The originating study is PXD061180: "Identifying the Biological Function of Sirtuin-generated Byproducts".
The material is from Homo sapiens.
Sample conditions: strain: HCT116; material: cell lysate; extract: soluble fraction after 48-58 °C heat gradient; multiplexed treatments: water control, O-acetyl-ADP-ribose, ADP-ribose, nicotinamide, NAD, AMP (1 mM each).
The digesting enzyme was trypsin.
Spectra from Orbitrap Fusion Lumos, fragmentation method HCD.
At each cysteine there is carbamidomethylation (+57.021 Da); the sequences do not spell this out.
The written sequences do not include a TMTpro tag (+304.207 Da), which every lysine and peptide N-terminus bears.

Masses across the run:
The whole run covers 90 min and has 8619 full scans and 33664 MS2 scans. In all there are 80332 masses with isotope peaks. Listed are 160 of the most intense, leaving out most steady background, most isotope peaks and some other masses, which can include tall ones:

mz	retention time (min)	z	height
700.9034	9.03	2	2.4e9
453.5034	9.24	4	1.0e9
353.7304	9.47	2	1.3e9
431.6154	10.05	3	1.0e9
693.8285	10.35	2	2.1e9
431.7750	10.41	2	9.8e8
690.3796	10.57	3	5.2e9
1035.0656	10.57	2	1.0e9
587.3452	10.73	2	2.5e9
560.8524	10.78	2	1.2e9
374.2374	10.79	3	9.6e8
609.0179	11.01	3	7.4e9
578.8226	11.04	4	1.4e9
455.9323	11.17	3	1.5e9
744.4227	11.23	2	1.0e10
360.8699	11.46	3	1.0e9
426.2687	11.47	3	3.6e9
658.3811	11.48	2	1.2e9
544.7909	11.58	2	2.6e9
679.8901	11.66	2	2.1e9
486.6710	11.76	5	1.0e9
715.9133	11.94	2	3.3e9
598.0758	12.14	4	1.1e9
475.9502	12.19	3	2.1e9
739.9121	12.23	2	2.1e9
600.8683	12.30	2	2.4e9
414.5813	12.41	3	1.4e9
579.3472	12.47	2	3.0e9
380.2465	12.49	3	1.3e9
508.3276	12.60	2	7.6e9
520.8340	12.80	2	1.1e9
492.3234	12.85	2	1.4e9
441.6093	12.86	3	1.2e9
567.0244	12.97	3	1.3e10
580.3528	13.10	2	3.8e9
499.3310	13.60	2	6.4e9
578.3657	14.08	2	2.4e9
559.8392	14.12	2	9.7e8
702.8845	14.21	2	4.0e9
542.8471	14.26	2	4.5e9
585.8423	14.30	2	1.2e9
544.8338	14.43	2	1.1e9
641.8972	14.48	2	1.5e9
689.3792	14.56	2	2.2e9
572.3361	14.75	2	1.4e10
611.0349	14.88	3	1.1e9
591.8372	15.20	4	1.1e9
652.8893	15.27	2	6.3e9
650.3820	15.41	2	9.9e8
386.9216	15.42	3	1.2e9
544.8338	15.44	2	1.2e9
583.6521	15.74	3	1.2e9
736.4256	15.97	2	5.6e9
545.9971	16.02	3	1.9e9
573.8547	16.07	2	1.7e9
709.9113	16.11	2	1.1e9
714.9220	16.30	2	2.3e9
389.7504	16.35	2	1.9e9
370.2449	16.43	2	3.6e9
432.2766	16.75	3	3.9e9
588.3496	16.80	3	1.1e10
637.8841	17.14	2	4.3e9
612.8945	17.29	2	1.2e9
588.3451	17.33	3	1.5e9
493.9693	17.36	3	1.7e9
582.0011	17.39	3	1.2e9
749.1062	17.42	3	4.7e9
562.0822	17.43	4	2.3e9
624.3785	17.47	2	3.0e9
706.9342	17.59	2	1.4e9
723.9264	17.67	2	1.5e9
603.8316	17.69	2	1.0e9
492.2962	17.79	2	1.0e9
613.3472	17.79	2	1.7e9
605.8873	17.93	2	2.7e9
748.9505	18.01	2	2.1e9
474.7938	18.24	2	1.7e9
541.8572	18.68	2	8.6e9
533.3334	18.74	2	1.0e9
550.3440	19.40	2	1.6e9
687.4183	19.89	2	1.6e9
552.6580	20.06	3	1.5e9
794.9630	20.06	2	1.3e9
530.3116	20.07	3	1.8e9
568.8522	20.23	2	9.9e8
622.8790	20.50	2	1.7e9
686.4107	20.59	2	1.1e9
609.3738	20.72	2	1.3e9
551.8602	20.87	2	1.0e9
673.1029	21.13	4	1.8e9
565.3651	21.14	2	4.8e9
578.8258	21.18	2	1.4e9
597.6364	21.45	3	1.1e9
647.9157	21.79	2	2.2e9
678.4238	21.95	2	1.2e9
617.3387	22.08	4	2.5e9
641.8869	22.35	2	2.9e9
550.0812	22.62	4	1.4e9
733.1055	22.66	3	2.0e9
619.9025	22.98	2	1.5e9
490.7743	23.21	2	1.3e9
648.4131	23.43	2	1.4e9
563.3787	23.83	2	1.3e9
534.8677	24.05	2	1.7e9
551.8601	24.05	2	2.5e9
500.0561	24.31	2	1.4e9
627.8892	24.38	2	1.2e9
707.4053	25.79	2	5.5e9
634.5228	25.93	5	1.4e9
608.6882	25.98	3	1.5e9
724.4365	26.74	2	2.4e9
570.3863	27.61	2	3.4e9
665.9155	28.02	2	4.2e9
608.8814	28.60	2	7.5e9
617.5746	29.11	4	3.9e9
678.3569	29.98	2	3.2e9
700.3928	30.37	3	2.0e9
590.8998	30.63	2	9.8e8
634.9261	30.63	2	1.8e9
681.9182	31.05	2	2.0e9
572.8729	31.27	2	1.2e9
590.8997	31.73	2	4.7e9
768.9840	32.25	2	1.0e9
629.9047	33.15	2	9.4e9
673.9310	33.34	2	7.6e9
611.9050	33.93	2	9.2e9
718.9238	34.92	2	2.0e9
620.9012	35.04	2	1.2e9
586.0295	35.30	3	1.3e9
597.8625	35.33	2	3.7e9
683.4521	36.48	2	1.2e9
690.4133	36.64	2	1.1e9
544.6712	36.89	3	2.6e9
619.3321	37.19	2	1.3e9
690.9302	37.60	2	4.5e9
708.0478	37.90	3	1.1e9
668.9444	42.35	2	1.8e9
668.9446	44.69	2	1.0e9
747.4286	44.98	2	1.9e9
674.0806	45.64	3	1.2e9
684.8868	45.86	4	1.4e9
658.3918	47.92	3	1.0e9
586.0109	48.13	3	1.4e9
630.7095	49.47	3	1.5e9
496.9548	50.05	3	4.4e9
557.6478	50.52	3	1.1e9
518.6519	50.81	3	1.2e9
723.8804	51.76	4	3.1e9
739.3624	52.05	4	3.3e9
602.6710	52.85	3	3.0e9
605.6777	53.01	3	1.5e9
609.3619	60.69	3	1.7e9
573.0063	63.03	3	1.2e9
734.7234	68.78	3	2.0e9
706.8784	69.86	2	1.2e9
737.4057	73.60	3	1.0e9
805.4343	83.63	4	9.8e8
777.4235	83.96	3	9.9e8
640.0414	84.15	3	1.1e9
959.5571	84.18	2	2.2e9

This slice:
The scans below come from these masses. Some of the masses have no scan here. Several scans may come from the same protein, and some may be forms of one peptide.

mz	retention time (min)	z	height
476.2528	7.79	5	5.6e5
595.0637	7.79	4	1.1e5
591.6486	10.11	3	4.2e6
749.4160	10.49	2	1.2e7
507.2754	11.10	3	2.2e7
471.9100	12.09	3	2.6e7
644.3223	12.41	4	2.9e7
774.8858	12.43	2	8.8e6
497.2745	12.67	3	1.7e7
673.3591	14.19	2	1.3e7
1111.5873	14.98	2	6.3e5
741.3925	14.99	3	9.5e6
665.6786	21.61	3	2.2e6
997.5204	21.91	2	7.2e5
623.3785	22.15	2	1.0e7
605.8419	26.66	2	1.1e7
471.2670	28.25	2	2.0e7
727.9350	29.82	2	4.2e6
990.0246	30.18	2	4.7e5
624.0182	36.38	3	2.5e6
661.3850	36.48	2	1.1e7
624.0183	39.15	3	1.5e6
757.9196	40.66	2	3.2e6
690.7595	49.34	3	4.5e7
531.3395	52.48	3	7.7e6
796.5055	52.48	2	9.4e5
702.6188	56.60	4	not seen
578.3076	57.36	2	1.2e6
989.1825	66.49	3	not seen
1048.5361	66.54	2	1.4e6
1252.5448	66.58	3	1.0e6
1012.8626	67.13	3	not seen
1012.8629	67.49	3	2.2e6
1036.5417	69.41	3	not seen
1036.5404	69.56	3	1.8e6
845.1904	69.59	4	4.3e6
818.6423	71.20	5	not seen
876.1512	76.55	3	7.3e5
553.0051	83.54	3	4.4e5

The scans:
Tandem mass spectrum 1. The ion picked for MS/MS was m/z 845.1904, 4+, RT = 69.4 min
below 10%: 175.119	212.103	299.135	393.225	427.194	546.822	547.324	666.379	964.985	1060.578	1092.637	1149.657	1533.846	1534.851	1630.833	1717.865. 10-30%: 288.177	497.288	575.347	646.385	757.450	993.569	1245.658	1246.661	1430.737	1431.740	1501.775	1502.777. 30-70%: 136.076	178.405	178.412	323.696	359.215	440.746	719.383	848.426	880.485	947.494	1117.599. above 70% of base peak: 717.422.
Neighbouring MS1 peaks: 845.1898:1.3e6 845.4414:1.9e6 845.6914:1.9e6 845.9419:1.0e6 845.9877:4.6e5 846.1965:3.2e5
Candidates, best first:
#1 AAQAAYLVGVSDPNSQAGQQGLVEPTQFAR, 0.99
Ion assignments:
- 136.076: imm. Y
- 175.119: y(1)
- 212.103: PN internal
- 299.135: PNS internal
- 393.225: y(3)
- 427.194: PNSQ internal
- 575.347: b(3)
- 646.385: b(4)
- 717.422: b(5)
- 719.383: y(6)
- 848.426: y(7)
- 880.485: b(6)
- 947.494: y(8)
- 993.569: b(7)
- 1060.578: y(9)
- 1092.637: b(8)
- 1117.599: y(10)
- 1149.657: b(9)
- 1245.658: y(11)
- 1246.661: y(11) iso1
- 1430.737: y(13)
- 1431.740: y(13) iso1
- 1501.775: y(14)
- 1502.777: y(14) iso1

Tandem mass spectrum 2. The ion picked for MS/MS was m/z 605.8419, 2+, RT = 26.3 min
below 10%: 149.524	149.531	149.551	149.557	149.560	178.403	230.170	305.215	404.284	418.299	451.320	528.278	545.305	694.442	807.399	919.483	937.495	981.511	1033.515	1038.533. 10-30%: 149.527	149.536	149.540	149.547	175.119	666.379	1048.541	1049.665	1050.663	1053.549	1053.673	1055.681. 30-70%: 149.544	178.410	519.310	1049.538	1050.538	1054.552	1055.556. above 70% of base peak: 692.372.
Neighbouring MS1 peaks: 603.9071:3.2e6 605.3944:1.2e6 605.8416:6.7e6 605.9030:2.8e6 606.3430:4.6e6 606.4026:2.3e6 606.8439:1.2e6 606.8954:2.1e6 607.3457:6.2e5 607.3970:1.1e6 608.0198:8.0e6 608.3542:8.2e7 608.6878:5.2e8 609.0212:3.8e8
Candidates, best first:
#1 VDFPSSVR, 0.99
Ion assignments:
- 175.119: y(1)
- 305.215: cleaved tag
- 404.284: b(1)
- 519.310: b(2)
- 528.278: y(5)-NH3
- 545.305: y(5)
- 666.379: b(3)
- 692.372: y(6)
- 807.399: y(7)
- 919.483: b(6)-H2O
- 937.495: b(6)

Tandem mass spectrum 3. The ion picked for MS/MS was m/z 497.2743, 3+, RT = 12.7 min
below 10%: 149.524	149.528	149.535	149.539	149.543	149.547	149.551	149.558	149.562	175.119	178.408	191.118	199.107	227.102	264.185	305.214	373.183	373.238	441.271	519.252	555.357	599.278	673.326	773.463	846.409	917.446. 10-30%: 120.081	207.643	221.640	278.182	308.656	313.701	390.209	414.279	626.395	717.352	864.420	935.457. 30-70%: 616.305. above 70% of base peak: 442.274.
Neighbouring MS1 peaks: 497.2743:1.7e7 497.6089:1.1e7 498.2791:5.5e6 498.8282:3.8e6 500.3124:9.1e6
Candidates, best first:
#1 HIAFTPESQR, 0.99
Ion assignments:
- 120.081: imm. F
- 175.119: y(1)
- 199.107: TP internal
- 221.640: b(1) 2+
- 227.102: PE internal
- 278.182: b(2) 2+
- 305.214: cleaved tag
- 308.656: y(5) 2+
- 313.701: b(3) 2+
- 373.183: y(3)-NH3
- 390.209: y(3)
- 414.279: a(1)
- 442.274: b(1)
- 519.252: y(4)
- 555.357: b(2)
- 599.278: y(5)-NH3
- 616.305: y(5)
- 626.395: b(3)
- 717.352: y(6)
- 773.463: b(4)
- 846.409: y(7)-H2O
- 864.420: y(7)
- 917.446: y(8)-H2O
- 935.457: y(8)

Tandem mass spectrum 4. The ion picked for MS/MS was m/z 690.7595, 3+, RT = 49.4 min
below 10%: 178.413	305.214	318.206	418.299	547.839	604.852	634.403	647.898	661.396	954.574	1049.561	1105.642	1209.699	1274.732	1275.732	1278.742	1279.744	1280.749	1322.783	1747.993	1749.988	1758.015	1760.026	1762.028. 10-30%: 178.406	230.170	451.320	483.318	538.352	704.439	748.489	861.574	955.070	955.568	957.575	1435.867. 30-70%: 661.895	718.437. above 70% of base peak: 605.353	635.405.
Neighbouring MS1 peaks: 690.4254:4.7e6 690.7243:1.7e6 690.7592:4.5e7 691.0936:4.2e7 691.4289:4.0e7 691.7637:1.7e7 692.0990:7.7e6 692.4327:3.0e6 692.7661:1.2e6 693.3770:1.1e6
Candidates, best first:
#1 LKDEDLLPSK, 0.99
Ion assignments:
- 305.214: cleaved tag
- 318.206: y(3) 2+
- 418.299: b(1)
- 451.320: y(1)
- 483.318: b(3) 2+
- 538.352: y(2)
- 547.839: b(4) 2+
- 605.353: b(5) 2+
- 635.405: y(3)
- 661.895: b(6) 2+
- 718.437: b(7) 2+
- 748.489: y(4)
- 861.574: y(5)
- 1105.642: y(7)
- 1209.699: b(5)
- 1322.783: b(6)
- 1435.867: b(7)

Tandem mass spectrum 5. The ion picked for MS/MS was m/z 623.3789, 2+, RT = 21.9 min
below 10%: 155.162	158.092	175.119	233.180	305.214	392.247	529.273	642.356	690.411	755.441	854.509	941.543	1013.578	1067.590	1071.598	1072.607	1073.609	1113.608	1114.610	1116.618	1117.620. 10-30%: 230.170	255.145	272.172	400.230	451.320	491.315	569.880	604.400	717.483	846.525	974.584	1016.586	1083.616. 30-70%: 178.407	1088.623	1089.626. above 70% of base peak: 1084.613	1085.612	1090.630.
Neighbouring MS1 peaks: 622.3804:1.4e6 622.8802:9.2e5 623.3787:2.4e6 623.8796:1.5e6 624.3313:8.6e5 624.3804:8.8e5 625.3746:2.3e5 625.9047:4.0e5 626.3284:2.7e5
Candidates, best first:
#1 SVLLEQPR, 0.99
Ion assignments:
- 158.092: y(1)-NH3
- 175.119: y(1)
- 255.145: y(2)-NH3
- 272.172: y(2)
- 305.214: cleaved tag
- 392.247: b(1)
- 400.230: y(3)
- 491.315: b(2)
- 529.273: y(4)
- 604.400: b(3)
- 642.356: y(5)
- 717.483: b(4)
- 755.441: y(6)
- 846.525: b(5)
- 854.509: y(7)
- 974.584: b(6)

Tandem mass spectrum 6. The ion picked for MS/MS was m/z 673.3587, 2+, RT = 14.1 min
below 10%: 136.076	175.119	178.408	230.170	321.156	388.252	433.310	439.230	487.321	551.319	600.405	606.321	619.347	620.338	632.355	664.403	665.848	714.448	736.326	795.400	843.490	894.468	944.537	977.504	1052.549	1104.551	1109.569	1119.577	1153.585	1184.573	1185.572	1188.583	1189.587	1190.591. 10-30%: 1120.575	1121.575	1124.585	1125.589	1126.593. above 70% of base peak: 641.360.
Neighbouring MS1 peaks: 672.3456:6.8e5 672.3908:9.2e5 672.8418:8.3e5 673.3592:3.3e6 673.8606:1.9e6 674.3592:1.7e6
Candidates, best first:
#1 M[+15.9949]VLNETYR, 0.90
Ion assignments:
- 136.076: imm. Y
- 175.119: y(1)
- 321.156: y(2)-NH3
- 439.230: y(3)
- 487.321: b(2)-CH4SO
- 551.319: b(2)
- 600.405: b(3)-CH4SO
- 641.360: prec-CH4SO 2+
- 664.403: b(3)
- 714.448: b(4)-CH4SO
- 795.400: y(6)
- 843.490: b(5)-CH4SO
- 894.468: y(7)
- 944.537: b(6)-CH4SO
- 1153.585: b(7)-H2O

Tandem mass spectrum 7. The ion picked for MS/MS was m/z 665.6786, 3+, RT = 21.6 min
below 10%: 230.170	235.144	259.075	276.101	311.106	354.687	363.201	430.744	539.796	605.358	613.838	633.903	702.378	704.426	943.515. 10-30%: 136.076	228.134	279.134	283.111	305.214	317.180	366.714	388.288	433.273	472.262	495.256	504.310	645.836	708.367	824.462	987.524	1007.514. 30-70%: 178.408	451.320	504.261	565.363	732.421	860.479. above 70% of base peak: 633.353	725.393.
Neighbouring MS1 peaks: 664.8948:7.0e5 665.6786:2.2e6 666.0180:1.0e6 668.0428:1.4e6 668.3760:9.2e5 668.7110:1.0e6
Candidates, best first:
#1 QAEVQM[+15.9949]YVCNK picked at isotope +1, 0.90
Ion assignments:
- 136.076: imm. Y
- 228.134: VQ internal
- 276.101: QM[+15.9949] internal
- 283.111: M[+15.9949]Y-CO internal
- 305.214: cleaved tag
- 311.106: M[+15.9949]Y internal
- 354.687: y(3)-NH3 2+
- 363.201: y(3) 2+
- 433.273: b(1)
- 451.320: y(1)
- 504.310: b(2)
- 565.363: y(2)
- 605.358: a(3)
- 633.353: b(3)
- 704.426: a(4)
- 708.367: y(3)-NH3
- 725.393: y(3)
- 732.421: b(4)
- 824.462: y(4)
- 860.479: b(5)
- 943.515: b(6)-CH4SO
- 987.524: y(5)
- 1007.514: b(6)

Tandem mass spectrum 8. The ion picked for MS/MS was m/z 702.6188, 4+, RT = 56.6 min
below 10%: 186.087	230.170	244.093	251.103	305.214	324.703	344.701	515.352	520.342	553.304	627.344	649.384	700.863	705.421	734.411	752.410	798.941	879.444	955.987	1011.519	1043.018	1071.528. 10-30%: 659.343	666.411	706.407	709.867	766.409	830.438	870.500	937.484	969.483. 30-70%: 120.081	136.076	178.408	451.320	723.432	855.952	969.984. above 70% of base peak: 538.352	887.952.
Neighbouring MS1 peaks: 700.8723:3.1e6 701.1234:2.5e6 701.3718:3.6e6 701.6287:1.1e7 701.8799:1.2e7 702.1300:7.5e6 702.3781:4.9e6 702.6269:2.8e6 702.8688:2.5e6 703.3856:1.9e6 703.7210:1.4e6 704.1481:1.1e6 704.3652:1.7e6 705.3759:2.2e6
Candidates, best first:
#1 PLADTM[+15.9949]RPDTLQDYFGQSK, 0.98
Ion assignments:
- 120.081: imm. F
- 136.076: imm. Y
- 186.087: GQ internal
- 244.093: QD internal
- 305.214: cleaved tag
- 324.703: y(3)-H2O 2+
- 451.320: y(1)
- 515.352: b(2)
- 520.342: y(2)-H2O
- 538.352: y(2)
- 553.304: b(7) 2+
- 649.384: y(3)-NH3
- 659.343: b(9) 2+
- 666.411: y(3)
- 700.863: b(10)-H2O 2+
- 705.421: y(4)-H2O
- 706.407: y(4)-NH3
- 709.867: b(10) 2+
- 723.432: y(4)
- 766.409: b(11) 2+
- 830.438: b(12) 2+
- 870.500: y(5)
- 879.444: b(13)-NH3 2+
- 887.952: b(13) 2+
- 969.483: b(14) 2+
- 969.984: b(14) 2+ iso1
- 1043.018: b(15) 2+
- 1071.528: b(16) 2+

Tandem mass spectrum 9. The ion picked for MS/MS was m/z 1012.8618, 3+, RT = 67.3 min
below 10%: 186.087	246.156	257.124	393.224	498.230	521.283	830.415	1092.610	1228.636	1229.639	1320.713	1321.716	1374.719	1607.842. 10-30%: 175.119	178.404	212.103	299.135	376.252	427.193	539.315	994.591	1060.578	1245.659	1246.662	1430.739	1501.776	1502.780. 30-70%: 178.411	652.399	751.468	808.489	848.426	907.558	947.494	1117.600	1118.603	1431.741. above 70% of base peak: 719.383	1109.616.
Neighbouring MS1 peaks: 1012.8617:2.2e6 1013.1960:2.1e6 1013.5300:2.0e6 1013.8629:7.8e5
Compared with scan 1, this peptide measures about 341.17 Da lighter. Shared peaks include that scan's y(6), y(7), y(8), y(9), y(10), y(11), y(13) and y(14). Moved by the same mass: that scan's b(5) to 376.252 (b(1) here), b(6) to 539.315 (b(2) here), b(7) to 652.399 (b(3) here), b(8) to 751.468 (b(4) here), b(9) to 808.489 (b(5) here).
Candidates, best first:
#1 AYLVGVSDPNSQAGQQGLVEPTQFAR, 0.99
Ion assignments:
- 175.119: y(1)
- 186.087: GQ internal
- 212.103: PN internal
- 246.156: y(2)
- 257.124: QQ internal
- 299.135: PNS internal
- 376.252: b(1)
- 393.224: y(3)
- 427.193: PNSQ internal
- 498.230: PNSQA internal
- 521.283: y(4)
- 539.315: b(2)
- 652.399: b(3)
- 719.383: y(6)
- 751.468: b(4)
- 808.489: b(5)
- 830.415: y(7)-H2O
- 848.426: y(7)
- 907.558: b(6)
- 947.494: y(8)
- 994.591: b(7)
- 1060.578: y(9)
- 1109.616: b(8)
- 1117.600: y(10)
- 1118.603: y(10) iso1
- 1228.636: y(11)-NH3
- 1229.639: y(11)-NH3 iso1
- 1245.659: y(11)
- 1246.662: y(11) iso1
- 1320.713: b(10)
- 1321.716: b(10) iso1
- 1430.739: y(13)
- 1431.741: y(13) iso1
- 1501.776: y(14)
- 1502.780: y(14) iso1

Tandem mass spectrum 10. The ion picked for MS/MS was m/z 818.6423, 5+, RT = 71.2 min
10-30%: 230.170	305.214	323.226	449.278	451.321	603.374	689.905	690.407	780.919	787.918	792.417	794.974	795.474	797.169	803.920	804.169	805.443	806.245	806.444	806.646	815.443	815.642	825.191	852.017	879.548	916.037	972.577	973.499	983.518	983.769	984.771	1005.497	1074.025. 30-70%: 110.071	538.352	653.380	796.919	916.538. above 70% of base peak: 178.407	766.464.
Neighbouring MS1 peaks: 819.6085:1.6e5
Candidates, best first:
#1 CKPPLSSPILELHSEDTLQM[+15.9949]DGHILDSK, 0.90
Ion assignments:
- 110.071: imm. H
- 305.214: cleaved tag
- 449.278: b(2) 2+
- 451.321: y(1)
- 538.352: y(2)
- 653.380: y(3)
- 689.905: b(7) 2+
- 690.407: b(7) 2+ iso1
- 766.464: y(4)
- 794.974: b(9) 2+
- 795.474: b(9) 2+ iso1
- 879.548: y(5)
- 916.037: b(11) 2+
- 916.538: b(11) 2+ iso1
- 972.577: b(12) 2+

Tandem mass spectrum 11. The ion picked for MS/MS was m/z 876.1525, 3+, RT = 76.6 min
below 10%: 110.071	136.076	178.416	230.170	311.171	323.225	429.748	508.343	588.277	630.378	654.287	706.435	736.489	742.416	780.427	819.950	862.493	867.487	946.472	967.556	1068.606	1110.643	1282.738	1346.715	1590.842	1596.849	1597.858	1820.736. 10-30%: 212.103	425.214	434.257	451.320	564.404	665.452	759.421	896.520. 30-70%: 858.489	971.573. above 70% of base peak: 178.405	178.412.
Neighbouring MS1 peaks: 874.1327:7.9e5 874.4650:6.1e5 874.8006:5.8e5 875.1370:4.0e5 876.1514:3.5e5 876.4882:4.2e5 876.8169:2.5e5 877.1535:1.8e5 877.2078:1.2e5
Candidates, best first:
#1 EPVEVLPNVNYTACATLK, 0.99
Ion assignments:
- 136.076: imm. Y
- 212.103: PN internal
- 311.171: PNV internal
- 425.214: PNVN internal
- 434.257: b(1)
- 451.320: y(1)
- 564.404: y(2)
- 588.277: PNVNY internal
- 630.378: b(3)
- 665.452: y(3)
- 736.489: y(4)
- 759.421: b(4)
- 858.489: b(5)
- 896.520: y(5)
- 967.556: y(6)
- 971.573: b(6)

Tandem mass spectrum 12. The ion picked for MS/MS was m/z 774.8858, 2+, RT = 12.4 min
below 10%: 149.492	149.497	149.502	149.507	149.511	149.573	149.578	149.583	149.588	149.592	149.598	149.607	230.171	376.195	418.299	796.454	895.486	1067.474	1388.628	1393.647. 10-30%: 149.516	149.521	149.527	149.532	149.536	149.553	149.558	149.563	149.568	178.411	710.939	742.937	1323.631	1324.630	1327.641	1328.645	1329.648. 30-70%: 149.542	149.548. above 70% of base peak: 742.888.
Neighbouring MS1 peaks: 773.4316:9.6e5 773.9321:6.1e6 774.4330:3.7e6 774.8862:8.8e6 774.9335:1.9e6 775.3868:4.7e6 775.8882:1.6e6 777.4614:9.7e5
Candidates, best first:
#1 LENYATSM[+15.9949]GSR, 0.40
#2 other, 0.60
Ion assignments:
- 418.299: b(1)
- 742.888: prec-CH4SO 2+
- 895.486: b(5)
- 1067.474: y(10)-CH4SO

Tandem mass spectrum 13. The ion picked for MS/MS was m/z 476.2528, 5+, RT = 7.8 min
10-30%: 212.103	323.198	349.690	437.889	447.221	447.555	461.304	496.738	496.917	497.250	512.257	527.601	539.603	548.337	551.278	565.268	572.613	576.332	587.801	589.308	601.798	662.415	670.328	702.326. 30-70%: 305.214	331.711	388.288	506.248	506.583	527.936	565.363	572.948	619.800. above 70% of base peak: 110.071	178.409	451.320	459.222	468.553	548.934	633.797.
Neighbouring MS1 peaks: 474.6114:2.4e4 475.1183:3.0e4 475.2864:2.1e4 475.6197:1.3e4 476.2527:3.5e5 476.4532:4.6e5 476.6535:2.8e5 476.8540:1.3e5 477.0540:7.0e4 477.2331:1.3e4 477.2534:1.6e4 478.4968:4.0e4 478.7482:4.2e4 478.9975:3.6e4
Candidates, best first:
#1 M[+15.9949]HHHEHHHLQAPNK, 0.99
Ion assignments:
- 110.071: imm. H
- 212.103: PN internal
- 305.214: cleaved tag
- 323.198: y(3)-NH3 2+
- 331.711: y(3) 2+
- 451.320: y(1)
- 468.553: b(8) 3+
- 496.738: b(5) 2+
- 506.248: b(9) 3+
- 506.583: b(9) 3+ iso1
- 548.337: y(2)-NH3
- 548.934: b(10) 3+
- 565.268: b(6) 2+
- 565.363: y(2)
- 572.613: b(11) 3+
- 572.948: b(11) 3+ iso1
- 589.308: b(2)
- 633.797: b(7) 2+
- 662.415: y(3)
- 702.326: b(8) 2+

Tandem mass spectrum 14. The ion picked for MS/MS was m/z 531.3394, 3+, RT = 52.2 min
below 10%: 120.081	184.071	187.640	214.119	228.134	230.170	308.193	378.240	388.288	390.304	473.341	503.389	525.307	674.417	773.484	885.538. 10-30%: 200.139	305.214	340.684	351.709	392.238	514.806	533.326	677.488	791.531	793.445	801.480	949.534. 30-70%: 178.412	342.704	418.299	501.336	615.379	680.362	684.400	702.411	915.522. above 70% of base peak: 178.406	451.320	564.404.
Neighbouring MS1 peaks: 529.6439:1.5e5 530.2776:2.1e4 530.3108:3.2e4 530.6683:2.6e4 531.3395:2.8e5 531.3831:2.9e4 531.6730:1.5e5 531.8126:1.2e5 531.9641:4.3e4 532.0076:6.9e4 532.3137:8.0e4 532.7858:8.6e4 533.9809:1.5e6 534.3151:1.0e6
Candidates, best first:
#1 PVNSVNILK, 0.99
Ion assignments:
- 200.139: NI-CO internal
- 214.119: VN internal
- 228.134: NI internal
- 305.214: cleaved tag
- 451.320: y(1)
- 473.341: a(2)
- 501.336: b(2)
- 564.404: y(2)
- 615.379: b(3)
- 674.417: a(4)
- 677.488: y(3)
- 684.400: b(4)-H2O
- 702.411: b(4)
- 773.484: a(5)
- 791.531: y(4)
- 801.480: b(5)
- 915.522: b(6)

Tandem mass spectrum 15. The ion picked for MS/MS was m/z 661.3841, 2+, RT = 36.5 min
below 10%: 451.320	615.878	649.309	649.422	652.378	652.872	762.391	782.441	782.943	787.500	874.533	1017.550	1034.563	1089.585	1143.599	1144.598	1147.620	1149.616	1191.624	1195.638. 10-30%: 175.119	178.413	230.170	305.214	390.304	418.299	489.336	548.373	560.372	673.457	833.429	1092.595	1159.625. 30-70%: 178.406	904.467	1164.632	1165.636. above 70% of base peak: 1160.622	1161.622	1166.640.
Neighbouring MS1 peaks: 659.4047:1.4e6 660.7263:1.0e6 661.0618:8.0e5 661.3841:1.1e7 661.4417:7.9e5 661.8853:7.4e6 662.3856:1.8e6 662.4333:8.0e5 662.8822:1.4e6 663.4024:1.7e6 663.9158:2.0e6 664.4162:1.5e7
Candidates, best first:
#1 IAALNSCLR, 0.99
Ion assignments:
- 175.119: y(1)
- 305.214: cleaved tag
- 390.304: a(1)
- 418.299: b(1)
- 489.336: b(2)
- 560.372: b(3)
- 649.309: y(5)
- 652.378: prec-H2O 2+
- 652.872: prec-NH3 2+
- 673.457: b(4)
- 762.391: y(6)
- 787.500: b(5)
- 833.429: y(7)
- 874.533: b(6)
- 904.467: y(8)
- 1034.563: b(7)

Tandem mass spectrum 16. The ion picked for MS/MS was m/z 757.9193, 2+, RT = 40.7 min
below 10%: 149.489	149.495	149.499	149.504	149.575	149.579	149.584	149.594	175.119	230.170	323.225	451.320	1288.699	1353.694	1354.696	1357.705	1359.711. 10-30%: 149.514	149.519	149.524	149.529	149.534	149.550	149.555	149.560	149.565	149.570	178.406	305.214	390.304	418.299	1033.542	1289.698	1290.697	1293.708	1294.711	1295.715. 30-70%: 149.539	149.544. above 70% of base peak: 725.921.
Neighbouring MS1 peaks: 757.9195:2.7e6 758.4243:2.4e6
Candidates, best first:
#1 IM[+15.9949]FATAGTLNR, 0.45
#2 other, 0.55
Ion assignments:
- 175.119: y(1)
- 305.214: cleaved tag
- 390.304: a(1)
- 418.299: b(1)
- 725.921: prec-CH4SO 2+
- 1033.542: y(10)-CH4SO

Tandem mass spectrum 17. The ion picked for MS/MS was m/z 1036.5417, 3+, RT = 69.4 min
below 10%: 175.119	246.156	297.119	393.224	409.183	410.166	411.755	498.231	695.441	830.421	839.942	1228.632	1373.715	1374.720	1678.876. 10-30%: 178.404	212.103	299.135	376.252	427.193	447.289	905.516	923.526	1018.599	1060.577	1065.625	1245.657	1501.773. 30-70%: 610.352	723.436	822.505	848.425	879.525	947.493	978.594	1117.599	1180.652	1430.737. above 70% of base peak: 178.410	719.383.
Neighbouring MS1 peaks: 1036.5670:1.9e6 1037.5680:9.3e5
Compared with scan 9, the neutral mass is about 71.04 Da heavier. Shared peaks include scan 9's y(6), y(7), y(8), y(9), y(10), y(11), y(13) and y(14). Shifted by that mass: that scan's b(2) to 610.352 (b(3) here), b(3) to 723.436 (b(4) here), b(4) to 822.505 (b(5) here), b(5) to 879.525 (b(6) here), b(6) to 978.594 (b(7) here).
Candidates, best first:
#1 AAYLVGVSDPNSQAGQQGLVEPTQFAR, 0.99
Ion assignments:
- 175.119: y(1)
- 212.103: PN internal
- 246.156: y(2)
- 299.135: PNS internal
- 376.252: b(1)
- 393.224: y(3)
- 427.193: PNSQ internal
- 447.289: b(2)
- 498.231: PNSQA internal
- 610.352: b(3)
- 695.441: a(4)
- 719.383: y(6)
- 723.436: b(4)
- 822.505: b(5)
- 830.421: y(7)-H2O
- 848.425: y(7)
- 879.525: b(6)
- 947.493: y(8)
- 978.594: b(7)
- 1060.577: y(9)
- 1065.625: b(8)
- 1117.599: y(10)
- 1180.652: b(9)
- 1228.632: y(11)-NH3
- 1245.657: y(11)
- 1373.715: y(12)
- 1374.720: b(11)-NH3
- 1430.737: y(13)
- 1501.773: y(14)

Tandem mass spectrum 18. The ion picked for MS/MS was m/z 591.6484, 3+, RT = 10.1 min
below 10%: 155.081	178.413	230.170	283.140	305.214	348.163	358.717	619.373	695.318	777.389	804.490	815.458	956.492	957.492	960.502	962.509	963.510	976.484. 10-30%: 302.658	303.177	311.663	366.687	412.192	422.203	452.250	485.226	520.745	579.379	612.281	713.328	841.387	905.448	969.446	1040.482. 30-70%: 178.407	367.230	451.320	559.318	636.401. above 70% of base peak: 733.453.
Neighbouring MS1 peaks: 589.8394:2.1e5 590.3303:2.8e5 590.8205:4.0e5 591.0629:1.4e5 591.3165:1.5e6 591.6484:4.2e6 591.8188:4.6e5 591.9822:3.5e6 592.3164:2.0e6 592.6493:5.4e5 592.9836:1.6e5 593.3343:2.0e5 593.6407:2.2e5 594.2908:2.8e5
Candidates, best first:
#1 M[+15.9949]CTQQAPGQK, 0.99
Ion assignments:
- 155.081: PG internal
- 283.140: PGQ internal
- 305.214: cleaved tag
- 358.717: y(4)-NH3 2+
- 367.230: y(4) 2+
- 451.320: y(1)
- 452.250: b(1)
- 579.379: y(2)
- 612.281: b(2)
- 619.373: y(3)-NH3
- 636.401: y(3)
- 695.318: b(3)-H2O
- 713.328: b(3)
- 733.453: y(4)
- 777.389: b(4)-CH4SO
- 804.490: y(5)
- 841.387: b(4)
- 905.448: b(5)-CH4SO
- 969.446: b(5)
- 976.484: b(6)-CH4SO
- 1040.482: b(6)

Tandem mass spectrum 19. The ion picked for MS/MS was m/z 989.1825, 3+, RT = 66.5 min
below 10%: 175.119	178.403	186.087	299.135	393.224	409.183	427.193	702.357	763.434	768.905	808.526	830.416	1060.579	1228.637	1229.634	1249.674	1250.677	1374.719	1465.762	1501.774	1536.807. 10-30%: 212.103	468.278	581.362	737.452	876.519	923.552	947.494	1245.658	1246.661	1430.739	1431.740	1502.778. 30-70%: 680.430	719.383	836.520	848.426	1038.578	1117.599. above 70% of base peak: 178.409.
Against scan 9, the neutral mass is about 71.04 Da lighter. Recurring here: that scan's y(6), y(7), y(8), y(9), y(10), y(11), y(13) and y(14). Moved by the same mass: scan 9's b(2) to 468.278 (b(1) here), b(3) to 581.362 (b(2) here), b(4) to 680.430 (b(3) here), b(5) to 737.452 (b(4) here), b(6) to 836.520 (b(5) here).
Candidates, best first:
#1 YLVGVSDPNSQAGQQGLVEPTQFAR, 0.99
Ion assignments:
- 175.119: y(1)
- 186.087: GQ internal
- 212.103: PN internal
- 299.135: PNS internal
- 393.224: y(3)
- 427.193: PNSQ internal
- 468.278: b(1)
- 581.362: b(2)
- 680.430: b(3)
- 702.357: y(6)-NH3
- 719.383: y(6)
- 737.452: b(4)
- 808.526: a(5)
- 830.416: y(7)-H2O
- 836.520: b(5)
- 848.426: y(7)
- 923.552: b(6)
- 947.494: y(8)
- 1038.578: b(7)
- 1060.579: y(9)
- 1117.599: y(10)
- 1228.637: y(11)-NH3
- 1229.634: y(11)-NH3 iso1
- 1245.658: y(11)
- 1246.661: y(11) iso1
- 1249.674: b(9)
- 1430.739: y(13)
- 1501.774: y(14)

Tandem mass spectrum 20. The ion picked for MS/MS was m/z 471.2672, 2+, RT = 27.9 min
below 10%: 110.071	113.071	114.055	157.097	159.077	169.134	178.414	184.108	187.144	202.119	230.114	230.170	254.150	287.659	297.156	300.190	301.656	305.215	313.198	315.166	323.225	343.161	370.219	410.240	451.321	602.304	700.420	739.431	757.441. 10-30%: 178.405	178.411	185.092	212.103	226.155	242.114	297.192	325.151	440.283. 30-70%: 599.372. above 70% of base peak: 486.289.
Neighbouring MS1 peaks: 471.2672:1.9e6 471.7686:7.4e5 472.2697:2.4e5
Candidates, best first: no confident match

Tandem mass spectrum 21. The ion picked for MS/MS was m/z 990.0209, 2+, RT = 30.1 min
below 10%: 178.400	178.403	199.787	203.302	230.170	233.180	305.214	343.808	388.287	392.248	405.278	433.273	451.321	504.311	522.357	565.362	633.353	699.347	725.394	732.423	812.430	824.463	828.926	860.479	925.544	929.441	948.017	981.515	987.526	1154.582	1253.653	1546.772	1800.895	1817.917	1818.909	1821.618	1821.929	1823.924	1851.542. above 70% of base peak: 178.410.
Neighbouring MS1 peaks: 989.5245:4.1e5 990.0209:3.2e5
Candidates, best first:
#1 QAEVQMYVCNK picked at isotope +1, 0.99
Ion assignments:
- 305.214: cleaved tag
- 405.278: a(1)
- 433.273: b(1)
- 451.321: y(1)
- 504.311: b(2)
- 565.362: y(2)
- 633.353: b(3)
- 725.394: y(3)
- 732.423: b(4)
- 824.463: y(4)
- 860.479: b(5)
- 987.526: y(5)
- 1154.582: b(7)
- 1253.653: b(8)

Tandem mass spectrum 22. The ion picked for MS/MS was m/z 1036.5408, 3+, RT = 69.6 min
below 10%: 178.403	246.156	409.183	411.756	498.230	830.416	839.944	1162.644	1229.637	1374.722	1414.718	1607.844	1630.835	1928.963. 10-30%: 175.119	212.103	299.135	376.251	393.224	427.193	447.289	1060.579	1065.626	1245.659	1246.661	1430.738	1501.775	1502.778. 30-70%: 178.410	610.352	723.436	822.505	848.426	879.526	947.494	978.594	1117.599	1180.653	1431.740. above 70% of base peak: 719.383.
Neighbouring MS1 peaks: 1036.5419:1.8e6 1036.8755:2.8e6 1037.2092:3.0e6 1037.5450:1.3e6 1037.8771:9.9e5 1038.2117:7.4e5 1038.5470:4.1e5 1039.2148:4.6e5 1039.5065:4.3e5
Same precursor as scan 17 and at about the same time. Shared peaks include scan 17's y(6), y(7), y(8), y(9), y(10), y(11), y(13) and y(14).
Candidates, best first:
#1 AAYLVGVSDPNSQAGQQGLVEPTQFAR, 0.99
Ion assignments:
- 175.119: y(1)
- 212.103: PN internal
- 246.156: y(2)
- 299.135: PNS internal
- 376.251: b(1)
- 393.224: y(3)
- 427.193: PNSQ internal
- 447.289: b(2)
- 498.230: PNSQA internal
- 610.352: b(3)
- 719.383: y(6)
- 723.436: b(4)
- 822.505: b(5)
- 830.416: y(7)-H2O
- 848.426: y(7)
- 879.526: b(6)
- 947.494: y(8)
- 978.594: b(7)
- 1060.579: y(9)
- 1065.626: b(8)
- 1117.599: y(10)
- 1162.644: b(9)-H2O
- 1180.653: b(9)
- 1245.659: y(11)
- 1246.661: y(11) iso1
- 1374.722: b(11)-NH3
- 1430.738: y(13)
- 1431.740: y(13) iso1
- 1501.775: y(14)
- 1502.778: y(14) iso1

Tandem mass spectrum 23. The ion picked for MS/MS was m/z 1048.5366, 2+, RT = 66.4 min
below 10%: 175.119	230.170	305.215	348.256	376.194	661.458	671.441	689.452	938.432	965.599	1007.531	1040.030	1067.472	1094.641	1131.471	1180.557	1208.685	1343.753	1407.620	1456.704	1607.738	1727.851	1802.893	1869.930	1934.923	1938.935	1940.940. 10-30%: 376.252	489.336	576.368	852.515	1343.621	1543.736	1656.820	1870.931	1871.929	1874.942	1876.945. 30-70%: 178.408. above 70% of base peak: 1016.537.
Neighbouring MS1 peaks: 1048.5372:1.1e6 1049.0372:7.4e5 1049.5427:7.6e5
Candidates, best first:
#1 ALSIYLENYATSM[+15.9949]GSR, 0.99
Ion assignments:
- 175.119: y(1)
- 305.215: cleaved tag
- 348.256: a(1)
- 376.252: b(1)
- 489.336: b(2)
- 576.368: b(3)
- 661.458: a(4)
- 671.441: b(4)-H2O
- 689.452: b(4)
- 852.515: b(5)
- 938.432: y(9)-CH4SO
- 965.599: b(6)
- 1016.537: prec-CH4SO 2+
- 1040.030: prec-NH3 2+
- 1067.472: y(10)-CH4SO
- 1094.641: b(7)
- 1131.471: y(10)
- 1180.557: y(11)-CH4SO
- 1208.685: b(8)
- 1343.621: y(12)-CH4SO
- 1407.620: y(12)
- 1456.704: y(13)-CH4SO
- 1543.736: y(14)-CH4SO
- 1607.738: y(14)
- 1656.820: y(15)-CH4SO

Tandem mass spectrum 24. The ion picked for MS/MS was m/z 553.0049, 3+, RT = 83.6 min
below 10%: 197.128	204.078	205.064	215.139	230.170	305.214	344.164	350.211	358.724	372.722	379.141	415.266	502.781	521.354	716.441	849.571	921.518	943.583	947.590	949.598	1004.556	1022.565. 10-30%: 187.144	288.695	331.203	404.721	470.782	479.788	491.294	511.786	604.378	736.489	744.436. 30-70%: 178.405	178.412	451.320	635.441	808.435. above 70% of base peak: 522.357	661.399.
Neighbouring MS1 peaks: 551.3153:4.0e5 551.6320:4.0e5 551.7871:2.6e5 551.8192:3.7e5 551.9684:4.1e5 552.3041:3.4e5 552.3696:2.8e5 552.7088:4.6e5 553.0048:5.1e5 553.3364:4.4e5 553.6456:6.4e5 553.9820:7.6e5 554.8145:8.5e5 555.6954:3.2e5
Candidates, best first:
#1 WLGM[+15.9949]ITLAK, 0.99
Ion assignments:
- 187.144: IT-CO internal
- 197.128: IT-H2O internal
- 205.064: GM[+15.9949] internal
- 215.139: IT internal
- 305.214: cleaved tag
- 451.320: y(1)
- 491.294: b(1)
- 522.357: y(2)
- 604.378: b(2)
- 635.441: y(3)
- 661.399: b(3)
- 736.489: y(4)
- 744.436: b(4)-CH4SO
- 808.435: b(4)
- 849.571: y(5)
- 921.518: b(5)
- 1004.556: b(6)-H2O
- 1022.565: b(6)

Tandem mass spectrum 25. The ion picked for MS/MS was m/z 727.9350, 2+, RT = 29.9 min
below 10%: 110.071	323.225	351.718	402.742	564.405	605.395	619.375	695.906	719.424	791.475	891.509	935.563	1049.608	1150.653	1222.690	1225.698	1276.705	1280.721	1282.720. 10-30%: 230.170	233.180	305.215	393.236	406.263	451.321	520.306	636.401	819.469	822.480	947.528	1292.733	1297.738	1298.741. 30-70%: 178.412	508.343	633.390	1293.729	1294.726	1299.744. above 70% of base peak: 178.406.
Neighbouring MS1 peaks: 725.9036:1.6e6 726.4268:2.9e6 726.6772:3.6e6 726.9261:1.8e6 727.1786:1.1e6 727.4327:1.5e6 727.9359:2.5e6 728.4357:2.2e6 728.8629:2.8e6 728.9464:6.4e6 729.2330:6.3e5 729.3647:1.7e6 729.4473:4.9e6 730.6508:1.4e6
Candidates, best first:
#1 TNLWQGK, 0.99
Ion assignments:
- 305.215: cleaved tag
- 406.263: b(1)
- 451.321: y(1)
- 508.343: y(2)
- 520.306: b(2)
- 605.395: a(3)
- 619.375: y(3)-NH3
- 633.390: b(3)
- 636.401: y(3)
- 719.424: prec-NH3 2+
- 791.475: a(4)
- 819.469: b(4)
- 822.480: y(4)
- 935.563: y(5)
- 947.528: b(5)
- 1049.608: y(6)

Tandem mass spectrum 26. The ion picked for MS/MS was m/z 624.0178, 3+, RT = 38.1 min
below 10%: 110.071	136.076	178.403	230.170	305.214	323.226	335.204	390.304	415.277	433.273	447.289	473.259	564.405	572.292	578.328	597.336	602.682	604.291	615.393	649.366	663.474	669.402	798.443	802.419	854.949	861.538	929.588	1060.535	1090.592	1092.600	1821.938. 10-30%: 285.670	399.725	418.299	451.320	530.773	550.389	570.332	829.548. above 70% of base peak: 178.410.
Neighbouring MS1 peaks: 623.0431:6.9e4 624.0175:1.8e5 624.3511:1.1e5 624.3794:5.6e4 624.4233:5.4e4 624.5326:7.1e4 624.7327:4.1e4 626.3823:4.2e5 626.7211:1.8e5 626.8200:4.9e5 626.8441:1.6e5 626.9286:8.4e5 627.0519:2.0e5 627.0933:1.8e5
Candidates, best first:
#1 QHVEFDM[+15.9949]LVK, 0.99
Ion assignments:
- 110.071: imm. H
- 285.670: b(2) 2+
- 305.214: cleaved tag
- 335.204: b(3) 2+
- 399.725: b(4) 2+
- 433.273: b(1)
- 451.320: y(1)
- 473.259: b(5) 2+
- 530.773: b(6) 2+
- 550.389: y(2)
- 570.332: b(2)
- 602.682: prec-CH4SO 3+
- 604.291: b(7) 2+
- 663.474: y(3)
- 669.402: b(3)
- 798.443: b(4)
- 861.538: y(5)-CH4SO
- 1060.535: b(6)

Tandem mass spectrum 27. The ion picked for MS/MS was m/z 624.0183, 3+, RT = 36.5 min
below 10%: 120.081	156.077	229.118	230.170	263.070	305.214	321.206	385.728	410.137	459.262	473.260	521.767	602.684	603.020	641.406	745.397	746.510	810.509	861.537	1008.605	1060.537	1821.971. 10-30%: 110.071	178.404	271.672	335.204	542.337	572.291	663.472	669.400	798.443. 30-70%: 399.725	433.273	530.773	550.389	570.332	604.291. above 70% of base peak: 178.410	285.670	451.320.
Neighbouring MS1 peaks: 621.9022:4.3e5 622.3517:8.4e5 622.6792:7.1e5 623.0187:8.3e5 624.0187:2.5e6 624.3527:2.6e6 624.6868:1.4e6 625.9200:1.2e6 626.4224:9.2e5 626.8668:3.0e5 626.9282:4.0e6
The same precursor as scan 26, but 2 min earlier. Recurring here: that scan's b(4) 2+, b(5) 2+, b(6), b(6) 2+, b(7) 2+, y(1), y(2) and y(3).
Candidates, best first:
#1 QHVEFDM[+15.9949]LVK, 0.99
Ion assignments:
- 110.071: imm. H
- 120.081: imm. F
- 229.118: VE internal
- 263.070: DM[+15.9949] internal
- 285.670: b(2) 2+
- 305.214: cleaved tag
- 335.204: b(3) 2+
- 399.725: b(4) 2+
- 410.137: FDM[+15.9949] internal
- 433.273: b(1)
- 451.320: y(1)
- 473.260: b(5) 2+
- 521.767: b(6)-H2O 2+
- 530.773: b(6) 2+
- 542.337: a(2)
- 550.389: y(2)
- 570.332: b(2)
- 602.684: prec-CH4SO 3+
- 603.020: prec-CH4SO 3+ iso1
- 604.291: b(7) 2+
- 641.406: a(3)
- 663.472: y(3)
- 669.400: b(3)
- 746.510: y(4)-CH4SO
- 798.443: b(4)
- 810.509: y(4)
- 861.537: y(5)-CH4SO
- 1008.605: y(6)-CH4SO
- 1060.537: b(6)

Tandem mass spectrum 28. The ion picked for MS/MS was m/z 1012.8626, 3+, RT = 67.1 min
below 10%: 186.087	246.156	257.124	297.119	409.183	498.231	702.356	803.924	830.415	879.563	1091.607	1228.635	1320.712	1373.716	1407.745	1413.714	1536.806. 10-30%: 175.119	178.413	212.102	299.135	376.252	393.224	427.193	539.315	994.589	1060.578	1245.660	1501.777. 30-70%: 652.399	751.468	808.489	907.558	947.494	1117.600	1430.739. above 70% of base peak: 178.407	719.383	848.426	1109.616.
Same precursor as scan 9 and at about the same time. Shared peaks include that scan's y(6), y(7), y(8), y(9), y(10), y(11), y(13) and y(14).
Candidates, best first:
#1 AYLVGVSDPNSQAGQQGLVEPTQFAR, 0.99
Ion assignments:
- 175.119: y(1)
- 186.087: GQ internal
- 212.102: PN internal
- 246.156: y(2)
- 257.124: QQ internal
- 299.135: PNS internal
- 376.252: b(1)
- 393.224: y(3)
- 427.193: PNSQ internal
- 498.231: PNSQA internal
- 539.315: b(2)
- 652.399: b(3)
- 702.356: y(6)-NH3
- 719.383: y(6)
- 751.468: b(4)
- 808.489: b(5)
- 830.415: y(7)-H2O
- 848.426: y(7)
- 879.563: a(6)
- 907.558: b(6)
- 947.494: y(8)
- 994.589: b(7)
- 1060.578: y(9)
- 1091.607: b(8)-H2O
- 1109.616: b(8)
- 1117.600: y(10)
- 1228.635: y(11)-NH3
- 1245.660: y(11)
- 1320.712: b(10)
- 1373.716: y(12)
- 1407.745: b(11)
- 1413.714: y(13)-NH3
- 1430.739: y(13)
- 1501.777: y(14)

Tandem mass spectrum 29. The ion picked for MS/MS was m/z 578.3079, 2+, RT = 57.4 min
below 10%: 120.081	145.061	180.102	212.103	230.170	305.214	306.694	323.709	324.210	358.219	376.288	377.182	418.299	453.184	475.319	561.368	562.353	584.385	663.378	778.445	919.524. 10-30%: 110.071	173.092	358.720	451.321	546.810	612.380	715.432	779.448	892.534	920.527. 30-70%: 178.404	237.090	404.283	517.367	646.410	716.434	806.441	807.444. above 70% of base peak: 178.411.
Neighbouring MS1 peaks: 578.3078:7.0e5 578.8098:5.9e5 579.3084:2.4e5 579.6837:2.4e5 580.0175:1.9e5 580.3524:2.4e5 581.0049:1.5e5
Candidates, best first:
#1 VLECLM[+15.9949]A, 0.99
Ion assignments:
- 173.092: y(2)-CH4SO
- 237.090: y(2)
- 305.214: cleaved tag
- 376.288: a(1)
- 404.283: b(1)
- 517.367: b(2)
- 646.410: b(3)
- 778.445: a(4)
- 806.441: b(4)
- 919.524: b(5)

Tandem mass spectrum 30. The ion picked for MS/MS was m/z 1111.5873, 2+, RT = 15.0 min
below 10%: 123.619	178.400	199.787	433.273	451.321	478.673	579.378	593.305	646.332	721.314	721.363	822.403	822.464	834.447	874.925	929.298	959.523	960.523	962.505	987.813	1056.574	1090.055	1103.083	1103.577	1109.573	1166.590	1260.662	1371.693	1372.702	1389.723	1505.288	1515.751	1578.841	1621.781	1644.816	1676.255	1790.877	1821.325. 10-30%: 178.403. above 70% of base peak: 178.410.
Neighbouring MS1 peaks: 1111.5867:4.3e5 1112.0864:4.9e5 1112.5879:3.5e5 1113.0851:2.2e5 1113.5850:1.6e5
Candidates, best first:
#1 QCQIQFGPHNEQK, 0.99
Ion assignments:
- 433.273: b(1)
- 451.321: y(1)
- 579.378: y(2)
- 593.305: b(2)
- 721.363: b(3)
- 822.403: b(11) 2+
- 822.464: y(4)
- 834.447: b(4)
- 959.523: y(5)
- 962.505: b(5)
- 1056.574: y(6)
- 1109.573: b(6)
- 1166.590: b(7)
- 1260.662: y(8)
- 1371.693: y(9)-NH3
- 1372.702: y(9)-NH3 iso1

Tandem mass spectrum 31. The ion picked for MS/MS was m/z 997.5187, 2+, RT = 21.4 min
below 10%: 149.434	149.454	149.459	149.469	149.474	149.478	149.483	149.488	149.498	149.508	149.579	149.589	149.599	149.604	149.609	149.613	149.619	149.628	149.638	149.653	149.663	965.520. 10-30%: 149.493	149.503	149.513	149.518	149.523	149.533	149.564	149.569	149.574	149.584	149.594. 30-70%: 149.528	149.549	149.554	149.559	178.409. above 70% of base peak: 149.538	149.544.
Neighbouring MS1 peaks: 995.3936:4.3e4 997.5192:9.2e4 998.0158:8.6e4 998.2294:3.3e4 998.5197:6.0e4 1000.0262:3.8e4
Candidates, best first:
#1 QAEVQM[+15.9949]YVCNK, 0.60
#2 other, 0.40
Ion assignments:
- 965.520: prec-CH4SO 2+

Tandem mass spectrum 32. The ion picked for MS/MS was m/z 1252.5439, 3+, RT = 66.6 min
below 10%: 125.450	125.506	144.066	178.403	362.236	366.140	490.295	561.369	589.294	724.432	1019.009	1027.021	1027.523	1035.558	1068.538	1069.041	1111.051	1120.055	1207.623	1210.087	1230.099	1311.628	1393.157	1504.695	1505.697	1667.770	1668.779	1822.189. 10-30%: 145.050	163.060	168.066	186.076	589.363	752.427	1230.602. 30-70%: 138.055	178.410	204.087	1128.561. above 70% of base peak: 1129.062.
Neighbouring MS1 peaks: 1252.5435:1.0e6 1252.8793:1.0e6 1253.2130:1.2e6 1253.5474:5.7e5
Candidates, best first:
#1 GQVYPWGNWFQPN[+1702.5813]R, 0.90
Ion assignments:
- 138.055: ox HexNAc fragment
- 144.066: ox HexNAc fragment
- 168.066: ox HexNAc-2H2O
- 186.076: ox HexNAc-H2O
- 204.087: ox HexNAc
- 362.236: b(1)
- 366.140: ox HexHexNAc
- 490.295: b(2)
- 561.369: a(3)
- 589.363: b(3)
- 724.432: a(4)
- 752.427: b(4)
- 1027.021: Y0 2+
- 1027.523: Y0 2+ iso1
- 1035.558: b(6)
- 1128.561: Y1 2+
- 1129.062: Y1 2+ iso1
- 1230.099: Y2 2+

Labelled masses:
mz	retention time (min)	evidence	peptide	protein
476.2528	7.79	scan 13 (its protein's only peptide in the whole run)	M[+15.9949]HHHEHHHLQAPNK	C1GALT1C1 (rests on one peptide)
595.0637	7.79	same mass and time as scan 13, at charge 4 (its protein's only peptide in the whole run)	M[+15.9949]HHHEHHHLQAPNK	C1GALT1C1 (rests on one peptide)
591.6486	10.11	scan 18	M[+15.9949]CTQQAPGQK	TLN1
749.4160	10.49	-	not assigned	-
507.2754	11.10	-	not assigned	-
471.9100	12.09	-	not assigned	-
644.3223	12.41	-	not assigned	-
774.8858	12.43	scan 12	LENYATSM[+15.9949]GSR (only a guess)	TCP1, if the peptide is right
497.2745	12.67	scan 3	HIAFTPESQR	PPP6R3
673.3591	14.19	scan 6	M[+15.9949]VLNETYR	CNOT1
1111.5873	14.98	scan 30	QCQIQFGPHNEQK	TLN1
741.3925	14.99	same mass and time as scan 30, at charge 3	QCQIQFGPHNEQK	TLN1
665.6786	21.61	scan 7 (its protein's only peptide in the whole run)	QAEVQM[+15.9949]YVCNK picked at isotope +1	COLGALT1 (rests on one peptide)
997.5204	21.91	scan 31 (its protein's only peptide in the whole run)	QAEVQM[+15.9949]YVCNK (uncertain)	COLGALT1, if the peptide is right (rests on one peptide)
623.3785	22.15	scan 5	SVLLEQPR	INTS13
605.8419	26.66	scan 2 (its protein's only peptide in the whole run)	VDFPSSVR	RFC5 (rests on one peptide)
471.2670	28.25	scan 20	not assigned	-
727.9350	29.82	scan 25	TNLWQGK	SUMF2
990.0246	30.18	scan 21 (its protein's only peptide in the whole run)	QAEVQMYVCNK picked at isotope +1	COLGALT1 (rests on one peptide)
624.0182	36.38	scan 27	QHVEFDM[+15.9949]LVK	INTS13
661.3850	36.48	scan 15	IAALNSCLR	TLN1
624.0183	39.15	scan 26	QHVEFDM[+15.9949]LVK	INTS13
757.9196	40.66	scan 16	IM[+15.9949]FATAGTLNR (only a guess)	TLN1, if the peptide is right
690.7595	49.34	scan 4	LKDEDLLPSK	LCMT1
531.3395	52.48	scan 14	PVNSVNILK	TCP1
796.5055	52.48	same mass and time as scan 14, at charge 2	PVNSVNILK	TCP1
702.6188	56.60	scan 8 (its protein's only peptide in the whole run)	PLADTM[+15.9949]RPDTLQDYFGQSK	WRNIP1 (rests on one peptide)
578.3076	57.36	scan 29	VLECLM[+15.9949]A	INTS13
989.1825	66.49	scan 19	YLVGVSDPNSQAGQQGLVEPTQFAR	TLN1
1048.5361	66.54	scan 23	ALSIYLENYATSM[+15.9949]GSR	TCP1
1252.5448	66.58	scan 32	GQVYPWGNWFQPN[+1702.5813]R	SUMF2
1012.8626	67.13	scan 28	AYLVGVSDPNSQAGQQGLVEPTQFAR	TLN1
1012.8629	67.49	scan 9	AYLVGVSDPNSQAGQQGLVEPTQFAR	TLN1
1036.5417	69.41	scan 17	AAYLVGVSDPNSQAGQQGLVEPTQFAR	TLN1
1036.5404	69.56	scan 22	AAYLVGVSDPNSQAGQQGLVEPTQFAR	TLN1
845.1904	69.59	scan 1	AAQAAYLVGVSDPNSQAGQQGLVEPTQFAR	TLN1
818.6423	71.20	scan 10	CKPPLSSPILELHSEDTLQM[+15.9949]DGHILDSK	LCMT1
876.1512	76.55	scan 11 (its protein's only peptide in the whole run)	EPVEVLPNVNYTACATLK	BTBD2 (rests on one peptide)
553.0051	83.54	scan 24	WLGM[+15.9949]ITLAK	CNOT1

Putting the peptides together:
- Scans 1, 9, 15, 17, 18, 19, 22, 28 and 30: 7 peptides of Talin-1 (TLN1, Q9Y490). These scans cover residues 242-254, 1352-1361, 1440-1469 and 1665-1673 of its 2541 residues. Scan 16 may belong here too.
- Scans 4 and 10: 2 peptides of Leucine carboxyl methyltransferase 1 (LCMT1, Q9UIC8). These scans cover residues 108-117 and 136-163 of its 334 residues.
- Scans 5, 26, 27 and 29: 3 peptides of Integrator complex subunit 13 (INTS13, Q9NVM9). These scans cover residues 26-35, 359-366 and 553-559 of its 706 residues.
- Scans 6 and 24: 2 peptides of CCR4-NOT transcription complex subunit 1 (CNOT1, A5YKK6). These scans cover residues 1164-1171 and 1198-1206 of its 2376 residues.
- Scans 14 and 23: 2 peptides of T-complex protein 1 subunit alpha (TCP1, P17987). These scans cover residues 191-199 and 418-433 of its 556 residues. Scan 12 may belong here too.
- Scans 25 and 32: 2 peptides of Inactive C-alpha-formylglycine-generating enzyme 2 (SUMF2, Q8NBJ7). These scans cover residues 179-199 of its 301 residues.